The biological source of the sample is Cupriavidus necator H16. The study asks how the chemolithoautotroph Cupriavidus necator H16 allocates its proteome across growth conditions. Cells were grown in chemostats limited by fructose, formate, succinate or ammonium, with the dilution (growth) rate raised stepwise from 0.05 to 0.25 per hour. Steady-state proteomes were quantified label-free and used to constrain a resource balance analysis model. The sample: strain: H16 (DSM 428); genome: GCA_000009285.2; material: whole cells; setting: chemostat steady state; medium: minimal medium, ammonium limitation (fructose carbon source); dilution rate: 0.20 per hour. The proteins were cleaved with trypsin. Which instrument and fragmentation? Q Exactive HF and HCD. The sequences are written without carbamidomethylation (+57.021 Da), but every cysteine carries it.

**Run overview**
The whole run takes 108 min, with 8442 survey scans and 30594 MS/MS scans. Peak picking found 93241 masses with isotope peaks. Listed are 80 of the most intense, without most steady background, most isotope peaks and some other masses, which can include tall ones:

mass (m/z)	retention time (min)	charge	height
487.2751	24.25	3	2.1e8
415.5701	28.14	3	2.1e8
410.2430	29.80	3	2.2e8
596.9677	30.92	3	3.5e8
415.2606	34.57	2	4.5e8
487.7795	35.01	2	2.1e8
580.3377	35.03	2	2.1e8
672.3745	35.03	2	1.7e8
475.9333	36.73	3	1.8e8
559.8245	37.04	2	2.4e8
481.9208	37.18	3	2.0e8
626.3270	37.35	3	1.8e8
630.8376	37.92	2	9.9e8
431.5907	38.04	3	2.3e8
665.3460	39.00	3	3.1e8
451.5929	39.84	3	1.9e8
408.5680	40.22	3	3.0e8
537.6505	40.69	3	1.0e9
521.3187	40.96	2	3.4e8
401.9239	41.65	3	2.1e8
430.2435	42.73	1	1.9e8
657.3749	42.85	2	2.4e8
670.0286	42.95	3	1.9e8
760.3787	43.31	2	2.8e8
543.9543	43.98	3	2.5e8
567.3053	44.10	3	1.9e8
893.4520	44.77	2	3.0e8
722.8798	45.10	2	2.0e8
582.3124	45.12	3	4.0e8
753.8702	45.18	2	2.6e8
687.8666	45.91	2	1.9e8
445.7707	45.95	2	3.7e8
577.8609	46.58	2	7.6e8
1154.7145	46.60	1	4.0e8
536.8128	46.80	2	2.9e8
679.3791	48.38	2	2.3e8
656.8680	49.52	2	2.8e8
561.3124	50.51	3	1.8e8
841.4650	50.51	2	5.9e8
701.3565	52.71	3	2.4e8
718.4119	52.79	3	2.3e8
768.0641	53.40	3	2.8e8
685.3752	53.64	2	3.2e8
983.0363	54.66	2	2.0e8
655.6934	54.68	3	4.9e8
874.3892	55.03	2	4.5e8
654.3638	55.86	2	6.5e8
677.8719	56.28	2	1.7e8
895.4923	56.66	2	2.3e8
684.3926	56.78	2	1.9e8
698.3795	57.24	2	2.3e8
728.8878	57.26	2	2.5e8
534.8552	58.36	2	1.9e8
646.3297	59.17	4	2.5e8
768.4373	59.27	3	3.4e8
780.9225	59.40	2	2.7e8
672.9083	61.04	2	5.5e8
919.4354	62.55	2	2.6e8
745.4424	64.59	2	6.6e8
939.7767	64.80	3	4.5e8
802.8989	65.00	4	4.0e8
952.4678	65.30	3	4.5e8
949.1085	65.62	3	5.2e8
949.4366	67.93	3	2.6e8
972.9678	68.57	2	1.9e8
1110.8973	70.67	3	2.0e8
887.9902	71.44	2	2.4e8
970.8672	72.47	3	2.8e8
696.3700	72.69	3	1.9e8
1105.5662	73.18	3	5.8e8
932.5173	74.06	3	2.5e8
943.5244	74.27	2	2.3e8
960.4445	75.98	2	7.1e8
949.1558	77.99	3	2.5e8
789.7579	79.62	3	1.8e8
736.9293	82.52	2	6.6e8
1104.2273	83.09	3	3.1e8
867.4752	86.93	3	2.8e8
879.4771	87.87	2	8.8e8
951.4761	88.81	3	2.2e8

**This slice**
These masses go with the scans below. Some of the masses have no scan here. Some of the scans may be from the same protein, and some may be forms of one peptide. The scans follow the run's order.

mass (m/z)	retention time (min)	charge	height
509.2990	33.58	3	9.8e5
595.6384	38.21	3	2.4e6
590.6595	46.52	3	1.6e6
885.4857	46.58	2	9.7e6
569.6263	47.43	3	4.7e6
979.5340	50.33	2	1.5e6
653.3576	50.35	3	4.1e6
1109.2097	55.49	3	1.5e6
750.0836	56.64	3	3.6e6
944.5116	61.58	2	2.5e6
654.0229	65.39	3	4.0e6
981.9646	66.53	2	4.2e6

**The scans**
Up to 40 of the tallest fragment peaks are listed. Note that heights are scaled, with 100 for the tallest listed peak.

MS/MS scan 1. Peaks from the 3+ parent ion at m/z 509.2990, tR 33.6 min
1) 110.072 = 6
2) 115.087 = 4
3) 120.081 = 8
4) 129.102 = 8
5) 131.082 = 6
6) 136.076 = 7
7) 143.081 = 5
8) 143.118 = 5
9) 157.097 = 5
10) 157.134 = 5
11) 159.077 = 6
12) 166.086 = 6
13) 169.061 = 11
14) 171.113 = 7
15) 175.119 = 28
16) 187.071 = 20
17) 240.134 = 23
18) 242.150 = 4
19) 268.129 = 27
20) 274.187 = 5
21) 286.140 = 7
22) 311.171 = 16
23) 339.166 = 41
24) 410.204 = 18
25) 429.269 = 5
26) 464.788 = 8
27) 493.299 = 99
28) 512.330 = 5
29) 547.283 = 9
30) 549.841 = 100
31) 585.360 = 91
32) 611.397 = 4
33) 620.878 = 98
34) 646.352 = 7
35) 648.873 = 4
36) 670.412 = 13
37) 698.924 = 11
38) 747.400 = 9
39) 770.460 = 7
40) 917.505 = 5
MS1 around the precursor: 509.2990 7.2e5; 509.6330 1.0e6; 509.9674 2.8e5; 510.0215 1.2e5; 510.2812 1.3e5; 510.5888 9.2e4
Peptide: EGVAALGATQVVVRR
ID confidence: secure, 99%
Source protein: Negative regulator of sigma24 activity (rseB, Q0K8M7)
Identified fragments: internal AA-CO (115.087), internal AA (143.081), internal VA-CO (143.118), a2 (159.077), b2-H2O (169.061), internal VA (171.113), y1 (175.119), b2 (187.071), internal VAA (242.150), b3-H2O (268.129), b3 (286.140), b4-H2O (339.166), b5-H2O (410.204), y7^2 (429.269), y8^2 (464.788), y9^2 (493.299), y4-NH3 (512.330), y10^2 (549.841), y11^2 (585.360), y5-NH3 (611.397), y12^2 (620.878), y13^2 (670.412), y14^2 (698.924)
Probably co-isolated: VGLTVSDAVR [z=2] - b2 (157.097), y2 (274.187), y5 (547.283), y6 (646.352), y7 (747.400), y9 (917.505)

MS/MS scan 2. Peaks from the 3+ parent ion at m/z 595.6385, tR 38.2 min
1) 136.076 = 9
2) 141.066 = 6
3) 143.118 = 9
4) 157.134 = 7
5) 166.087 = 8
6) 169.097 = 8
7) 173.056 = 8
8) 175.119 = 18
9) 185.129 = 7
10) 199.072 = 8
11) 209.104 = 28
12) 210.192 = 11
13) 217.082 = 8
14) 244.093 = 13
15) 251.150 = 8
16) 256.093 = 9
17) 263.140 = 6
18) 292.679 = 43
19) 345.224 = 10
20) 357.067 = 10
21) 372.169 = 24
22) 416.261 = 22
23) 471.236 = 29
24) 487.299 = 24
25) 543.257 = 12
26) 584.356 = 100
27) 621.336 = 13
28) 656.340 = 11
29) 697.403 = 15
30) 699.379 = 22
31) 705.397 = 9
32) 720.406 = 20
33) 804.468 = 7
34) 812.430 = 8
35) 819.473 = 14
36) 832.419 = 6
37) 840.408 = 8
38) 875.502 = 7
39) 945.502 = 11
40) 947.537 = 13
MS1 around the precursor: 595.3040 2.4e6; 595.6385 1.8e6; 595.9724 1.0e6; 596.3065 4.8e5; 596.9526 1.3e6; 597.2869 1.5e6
Peptide: AHYVILDDGTDPAAAVR with an M+1 precursor
ID confidence: secure, 99%
Source protein: ABC transporter substrate-binding protein (H16_A3003, Q0K7E2)
Identified fragments: Imm-Y (136.076), internal PA (169.097), internal DG (173.056), y1 (175.119), internal TD-H2O (199.072), b2 (209.104), internal TD (217.082), internal YV (263.140), y6^2 (292.679), y3 (345.224), b3 (372.169), y4 (416.261), b4 (471.236), y5 (487.299), y6 (584.356), b6 (697.403), y7 (699.379), b7 (812.430)

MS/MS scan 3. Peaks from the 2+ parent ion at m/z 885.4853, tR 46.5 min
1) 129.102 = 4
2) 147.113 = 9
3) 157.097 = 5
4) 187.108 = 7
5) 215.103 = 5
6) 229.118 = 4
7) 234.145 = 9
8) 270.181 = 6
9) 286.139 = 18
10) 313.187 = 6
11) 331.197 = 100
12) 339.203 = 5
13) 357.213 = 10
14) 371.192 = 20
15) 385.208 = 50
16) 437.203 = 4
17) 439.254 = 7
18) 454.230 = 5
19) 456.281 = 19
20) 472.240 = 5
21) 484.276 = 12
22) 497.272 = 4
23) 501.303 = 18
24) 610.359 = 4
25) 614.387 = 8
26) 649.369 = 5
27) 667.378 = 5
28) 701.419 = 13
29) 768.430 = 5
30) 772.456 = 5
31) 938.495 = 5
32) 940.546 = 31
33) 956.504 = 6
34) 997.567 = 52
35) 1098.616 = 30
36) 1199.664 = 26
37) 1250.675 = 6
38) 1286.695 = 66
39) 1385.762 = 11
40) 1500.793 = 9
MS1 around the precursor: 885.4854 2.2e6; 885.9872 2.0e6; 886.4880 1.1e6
Peptide: VGIDVSTTGPAASIGIPSK
ID confidence: secure, 99%
Source protein: ABC transporter substrate-binding protein (H16_A3003, Q0K7E2)
Identified fragments: a2 (129.102), y1 (147.113), b2 (157.097), internal VS (187.108), internal DV (215.103), internal ID (229.118), y2 (234.145), b3 (270.181), internal GID (286.139), y3-H2O (313.187), y3 (331.197), a4 (357.213), b4 (385.208), a5 (456.281), b5 (484.276), internal PAASIG (497.272), y5 (501.303), y6 (614.387), y7 (701.419), y8 (772.456), y10 (940.546), y11 (997.567), y12 (1098.616), y13 (1199.664), y14 (1286.695), y15 (1385.762), y16 (1500.793)

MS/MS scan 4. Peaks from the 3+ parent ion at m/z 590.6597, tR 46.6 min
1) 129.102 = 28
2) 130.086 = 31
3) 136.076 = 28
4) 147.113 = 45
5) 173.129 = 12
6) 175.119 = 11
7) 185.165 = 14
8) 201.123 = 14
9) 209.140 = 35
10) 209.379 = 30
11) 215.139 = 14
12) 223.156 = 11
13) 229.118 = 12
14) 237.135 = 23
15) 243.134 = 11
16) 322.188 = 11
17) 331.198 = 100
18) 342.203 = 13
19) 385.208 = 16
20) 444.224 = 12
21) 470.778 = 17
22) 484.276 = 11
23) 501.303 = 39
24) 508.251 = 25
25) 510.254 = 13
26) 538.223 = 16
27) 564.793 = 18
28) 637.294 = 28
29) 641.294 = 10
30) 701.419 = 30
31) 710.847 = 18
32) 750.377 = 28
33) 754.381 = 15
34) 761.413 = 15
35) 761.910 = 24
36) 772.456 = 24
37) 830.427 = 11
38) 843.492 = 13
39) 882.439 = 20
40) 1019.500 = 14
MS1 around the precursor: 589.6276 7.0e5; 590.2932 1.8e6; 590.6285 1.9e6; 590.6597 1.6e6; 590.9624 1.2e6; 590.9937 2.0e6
Same neutral mass as scan 3, in a different charge state and at about the same time. The peaks in common include scan 3's b4, b5, y1, y3, y5, y7 and y8.
Peptide: VGIDVSTTGPAASIGIPSK
ID confidence: secure, 99%
Source protein: ABC transporter substrate-binding protein (H16_A3003, Q0K7E2)
Identified fragments: a2 (129.102), y1-NH3 (130.086), y1 (147.113), internal SI-CO (173.129), internal SI (201.123), internal ID (229.118), y3 (331.198), b4 (385.208), y10^2 (470.778), b5 (484.276), y5 (501.303), y7 (701.419), y8 (772.456), b9 (830.427), y9 (843.492)
Probably co-isolated: HVDDAVLHQIYEAMK [z=3] - b2 (237.135), b5 (538.223), b6 (637.294), y5 (641.294), b7 (750.377), y6 (754.381), y7 (882.439), y8 (1019.500)

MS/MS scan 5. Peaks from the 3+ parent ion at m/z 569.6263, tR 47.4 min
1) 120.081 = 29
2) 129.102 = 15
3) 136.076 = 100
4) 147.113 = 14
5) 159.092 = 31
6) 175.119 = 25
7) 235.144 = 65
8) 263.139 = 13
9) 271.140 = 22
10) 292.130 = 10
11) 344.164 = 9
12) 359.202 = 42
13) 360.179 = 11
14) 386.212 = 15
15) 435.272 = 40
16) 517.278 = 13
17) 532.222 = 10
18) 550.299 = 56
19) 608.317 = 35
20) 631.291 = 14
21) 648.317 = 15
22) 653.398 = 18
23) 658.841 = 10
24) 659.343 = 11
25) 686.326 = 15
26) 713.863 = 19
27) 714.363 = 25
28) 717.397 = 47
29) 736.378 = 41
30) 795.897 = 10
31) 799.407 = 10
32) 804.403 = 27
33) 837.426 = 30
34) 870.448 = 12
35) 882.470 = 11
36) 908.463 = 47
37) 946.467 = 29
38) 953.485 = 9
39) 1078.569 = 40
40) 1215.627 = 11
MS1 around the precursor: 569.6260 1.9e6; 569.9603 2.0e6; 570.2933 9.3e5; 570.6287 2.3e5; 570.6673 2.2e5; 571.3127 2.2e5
Peptide: VYQTHGIATWDFLR
ID confidence: secure, 99%
Source protein: ABC transporter substrate-binding protein (H16_A3003, Q0K7E2)
Identified fragments: Imm-F (120.081), Imm-Y (136.076), Imm-W (159.092), y1 (175.119), a2 (235.144), b2 (263.139), internal YQ (292.130), y5-NH3^2 (360.179), y3 (435.272), y4 (550.299), y10^2 (608.317), y11^2 (658.841), y11^2+i (659.343), b6 (686.326), y12-H2O^2 (713.863), y12-NH3^2 (714.363), y5 (736.378), y13-NH3^2 (795.897), b7 (799.407), y13^2 (804.403), y6 (837.426), b8 (870.448), y7 (908.463), b9-H2O (953.485), y9 (1078.569), y10 (1215.627)

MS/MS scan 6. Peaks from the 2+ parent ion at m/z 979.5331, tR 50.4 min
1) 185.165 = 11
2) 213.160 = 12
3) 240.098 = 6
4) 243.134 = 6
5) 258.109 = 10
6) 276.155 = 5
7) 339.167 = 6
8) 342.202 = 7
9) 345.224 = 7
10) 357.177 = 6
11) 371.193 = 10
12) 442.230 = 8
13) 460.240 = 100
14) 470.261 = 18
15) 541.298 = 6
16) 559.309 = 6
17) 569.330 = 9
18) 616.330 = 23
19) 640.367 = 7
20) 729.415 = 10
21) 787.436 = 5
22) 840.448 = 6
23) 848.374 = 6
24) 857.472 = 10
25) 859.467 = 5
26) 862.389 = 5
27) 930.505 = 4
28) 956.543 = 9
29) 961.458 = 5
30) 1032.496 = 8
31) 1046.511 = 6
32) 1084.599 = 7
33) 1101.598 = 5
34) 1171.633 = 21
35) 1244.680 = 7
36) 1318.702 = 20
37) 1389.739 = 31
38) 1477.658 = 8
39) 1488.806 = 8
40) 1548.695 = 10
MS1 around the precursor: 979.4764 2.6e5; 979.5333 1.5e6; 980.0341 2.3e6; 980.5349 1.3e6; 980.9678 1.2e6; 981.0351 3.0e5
Peptide: VLEQVAFSQVQIGVPSEK
ID confidence: secure, 99%
Source protein: Negative regulator of sigma24 activity (rseB, Q0K8M7)
Identified fragments: a2 (185.165), b2 (213.160), internal EQ-H2O (240.098), internal LE (243.134), internal EQ (258.109), y2 (276.155), internal EQV-H2O (339.167), b3 (342.202), internal EQV (357.177), internal LEQ (371.193), y4-H2O (442.230), y4 (460.240), b4 (470.261), y5-H2O (541.298), y5 (559.309), b5 (569.330), y6 (616.330), b6 (640.367), y7 (729.415), b7 (787.436), y8-NH3 (840.448), y8 (857.472), y9 (956.543), y10 (1084.599), b10 (1101.598), y11 (1171.633), y12 (1318.702), y13 (1389.739), y14 (1488.806)

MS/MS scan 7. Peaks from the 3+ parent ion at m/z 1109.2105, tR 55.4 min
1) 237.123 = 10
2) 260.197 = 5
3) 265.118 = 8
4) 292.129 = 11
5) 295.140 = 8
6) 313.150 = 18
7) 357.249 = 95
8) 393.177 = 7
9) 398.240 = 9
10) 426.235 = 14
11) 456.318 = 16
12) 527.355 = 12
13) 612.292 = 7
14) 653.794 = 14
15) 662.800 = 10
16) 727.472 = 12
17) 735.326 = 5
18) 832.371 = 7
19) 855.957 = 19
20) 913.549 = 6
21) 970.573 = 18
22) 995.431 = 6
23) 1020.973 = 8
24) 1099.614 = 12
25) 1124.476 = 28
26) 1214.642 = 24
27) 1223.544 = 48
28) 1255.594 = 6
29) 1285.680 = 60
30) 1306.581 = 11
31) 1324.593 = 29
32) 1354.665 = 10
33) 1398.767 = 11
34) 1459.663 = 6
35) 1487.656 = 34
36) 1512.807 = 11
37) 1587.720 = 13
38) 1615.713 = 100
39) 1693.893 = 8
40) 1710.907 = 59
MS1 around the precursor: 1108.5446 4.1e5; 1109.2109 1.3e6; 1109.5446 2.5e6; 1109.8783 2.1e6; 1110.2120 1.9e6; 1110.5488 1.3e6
Peptide: NSSSWNRYEVTYQPTNIADEGWSIAVPLK
ID confidence: secure, 99%
Source protein: Negative regulator of sigma24 activity (rseB, Q0K8M7)
Identified fragments: internal TY-CO (237.123), y2 (260.197), internal TY (265.118), internal YQ (292.129), internal PTN-H2O (295.140), internal PTN (313.150), y3 (357.249), internal TYQ (393.177), internal PTNI (426.235), y4 (456.318), y5 (527.355), b11-H2O^2 (653.794), b11^2 (662.800), y7 (727.472), b12-H2O^2 (735.326), b7 (832.371), y16^2 (855.957), y8 (913.549), y9 (970.573), b8 (995.431), b17^2 (1020.973), y10 (1099.614), b9 (1124.476), y11 (1214.642), b10 (1223.544), y12 (1285.680), b11-H2O (1306.581), b11 (1324.593), y13 (1398.767), a12 (1459.663), b12 (1487.656), y14 (1512.807), a13 (1587.720), b13 (1615.713), y16-NH3 (1693.893), y16 (1710.907)

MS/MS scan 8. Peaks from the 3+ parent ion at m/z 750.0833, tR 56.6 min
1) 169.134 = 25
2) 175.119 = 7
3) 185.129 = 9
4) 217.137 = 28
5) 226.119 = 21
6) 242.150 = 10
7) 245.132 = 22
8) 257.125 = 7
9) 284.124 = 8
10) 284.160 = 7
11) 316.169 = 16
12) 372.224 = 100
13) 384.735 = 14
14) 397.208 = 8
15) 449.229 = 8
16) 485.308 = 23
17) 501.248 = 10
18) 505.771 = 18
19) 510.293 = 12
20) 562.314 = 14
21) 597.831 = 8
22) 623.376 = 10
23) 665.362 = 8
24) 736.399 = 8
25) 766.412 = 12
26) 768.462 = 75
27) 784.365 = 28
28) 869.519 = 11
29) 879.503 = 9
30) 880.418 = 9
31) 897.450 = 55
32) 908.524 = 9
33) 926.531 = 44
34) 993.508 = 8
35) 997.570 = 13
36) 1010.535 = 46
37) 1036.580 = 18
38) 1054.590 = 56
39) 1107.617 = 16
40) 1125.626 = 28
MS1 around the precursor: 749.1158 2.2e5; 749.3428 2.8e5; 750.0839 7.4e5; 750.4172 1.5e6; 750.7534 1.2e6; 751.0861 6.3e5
Peptide: LMAANPDAILIAGAGTPSVLPQK
ID confidence: secure, 99%
Source protein: ABC transporter substrate-binding protein (H16_A3003, Q0K7E2)
Identified fragments: internal AI (185.129), a2 (217.137), internal PQ (226.119), internal IAG (242.150), b2 (245.132), internal AAN (257.125), internal PDA (284.124), internal PSV (284.160), b3 (316.169), y3 (372.224), y7^2 (384.735), internal PDAI (397.208), y4 (485.308), b5 (501.248), internal PDAIL (510.293), internal PDAILI (623.376), y7 (768.462), b8 (784.365), b9-NH3 (880.418), b9 (897.450), y9-H2O (908.524), y9 (926.531), b10-NH3 (993.508), y10 (997.570), b10 (1010.535), y11-H2O (1036.580), y11 (1054.590), y12-H2O (1107.617), y12 (1125.626)

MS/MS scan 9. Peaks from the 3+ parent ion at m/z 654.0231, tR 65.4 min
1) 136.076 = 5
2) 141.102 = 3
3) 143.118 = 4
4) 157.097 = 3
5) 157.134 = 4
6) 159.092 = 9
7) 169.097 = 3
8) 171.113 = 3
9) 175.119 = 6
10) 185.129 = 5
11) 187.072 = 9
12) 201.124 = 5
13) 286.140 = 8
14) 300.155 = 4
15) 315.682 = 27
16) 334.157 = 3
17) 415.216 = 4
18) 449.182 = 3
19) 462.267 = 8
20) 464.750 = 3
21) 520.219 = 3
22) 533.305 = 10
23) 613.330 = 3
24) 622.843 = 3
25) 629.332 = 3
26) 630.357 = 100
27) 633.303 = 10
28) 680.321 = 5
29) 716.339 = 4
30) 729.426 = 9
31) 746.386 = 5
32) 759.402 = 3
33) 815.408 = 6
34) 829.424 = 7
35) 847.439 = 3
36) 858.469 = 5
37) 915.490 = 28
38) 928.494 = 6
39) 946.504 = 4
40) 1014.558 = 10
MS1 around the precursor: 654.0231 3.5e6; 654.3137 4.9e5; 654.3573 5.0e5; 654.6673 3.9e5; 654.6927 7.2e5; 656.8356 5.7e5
Peptide: IADFWITVVGEVPASTVR
ID confidence: secure, 99%
Source protein: Negative regulator of sigma24 activity (rseB, Q0K8M7)
Identified fragments: internal PA-CO (141.102), internal VG (157.097), a2 (157.134), Imm-W (159.092), internal PA (169.097), y1 (175.119), b2 (185.129), internal AD (187.072), internal TV (201.124), internal VGE (286.140), b3 (300.155), y6^2 (315.682), internal FW (334.157), internal DFW (449.182), y4 (462.267), internal ADFW (520.219), y5 (533.305), y6-NH3 (613.330), y6 (630.357), b5 (633.303), y7 (729.426), b6 (746.386), b7-H2O (829.424), b7 (847.439), y8 (858.469), y9 (915.490), b8-H2O (928.494), b8 (946.504), y10 (1014.558)

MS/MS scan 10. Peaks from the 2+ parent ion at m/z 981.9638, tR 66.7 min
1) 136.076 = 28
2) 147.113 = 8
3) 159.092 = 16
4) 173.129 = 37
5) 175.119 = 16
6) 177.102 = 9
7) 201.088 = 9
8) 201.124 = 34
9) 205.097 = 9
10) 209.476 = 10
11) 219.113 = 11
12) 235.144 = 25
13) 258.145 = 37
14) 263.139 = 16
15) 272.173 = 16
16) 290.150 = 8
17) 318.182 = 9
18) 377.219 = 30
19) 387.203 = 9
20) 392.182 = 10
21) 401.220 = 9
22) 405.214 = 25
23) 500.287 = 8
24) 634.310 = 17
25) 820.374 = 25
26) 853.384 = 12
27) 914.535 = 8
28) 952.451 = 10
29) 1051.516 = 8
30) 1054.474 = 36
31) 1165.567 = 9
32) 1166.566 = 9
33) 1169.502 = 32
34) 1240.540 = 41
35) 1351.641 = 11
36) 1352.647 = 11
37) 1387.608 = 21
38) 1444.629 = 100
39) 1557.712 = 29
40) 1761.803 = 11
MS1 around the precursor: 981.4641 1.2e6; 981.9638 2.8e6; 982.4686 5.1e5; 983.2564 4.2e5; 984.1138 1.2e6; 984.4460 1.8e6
Peptide: TVGFIGFADAYGESWWR with an M+1 precursor
ID confidence: secure, 99%
Source protein: ABC transporter substrate-binding protein (H16_A3003, Q0K7E2)
Identified fragments: Imm-Y (136.076), Imm-W (159.092), a2 (173.129), y1 (175.119), internal GF-CO (177.102), b2 (201.124), internal GF (205.097), internal FA (219.113), b3 (258.145), internal GFI (318.182), a4 (377.219), b4-H2O (387.203), b4 (405.214), b5-H2O (500.287), y4 (634.310), y6 (820.374), y8 (1054.474), y9 (1169.502), y10 (1240.540), y11 (1387.608), y12 (1444.629), y13 (1557.712), y15 (1761.803)

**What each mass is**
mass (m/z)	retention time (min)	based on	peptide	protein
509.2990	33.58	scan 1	EGVAALGATQVVVRR	rseB
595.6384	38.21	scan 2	AHYVILDDGTDPAAAVR with an M+1 precursor	ABC transporter substrate-binding protein (Q0K7E2)
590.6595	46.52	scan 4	VGIDVSTTGPAASIGIPSK	ABC transporter substrate-binding protein (Q0K7E2)
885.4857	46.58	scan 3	VGIDVSTTGPAASIGIPSK	ABC transporter substrate-binding protein (Q0K7E2)
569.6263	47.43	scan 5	VYQTHGIATWDFLR	ABC transporter substrate-binding protein (Q0K7E2)
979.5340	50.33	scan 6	VLEQVAFSQVQIGVPSEK	rseB
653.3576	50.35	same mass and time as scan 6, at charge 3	VLEQVAFSQVQIGVPSEK	rseB
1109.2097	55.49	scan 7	NSSSWNRYEVTYQPTNIADEGWSIAVPLK	rseB
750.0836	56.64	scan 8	LMAANPDAILIAGAGTPSVLPQK	ABC transporter substrate-binding protein (Q0K7E2)
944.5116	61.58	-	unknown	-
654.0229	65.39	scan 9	IADFWITVVGEVPASTVR	rseB
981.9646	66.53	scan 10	TVGFIGFADAYGESWWR with an M+1 precursor	ABC transporter substrate-binding protein (Q0K7E2)

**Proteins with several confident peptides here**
- Scans 1, 6, 7 and 9: 4 peptides of Negative regulator of sigma24 activity (rseB, Q0K8M7). These scans cover residues 201-218, 227-255 and 312-344 of its 359 residues.
- Scans 2, 3, 4, 5, 8 and 10: 5 peptides of ABC transporter substrate-binding protein (H16_A3003, Q0K7E2). These scans cover residues 28-46, 61-77, 160-176, 209-231 and 242-255 of its 388 residues.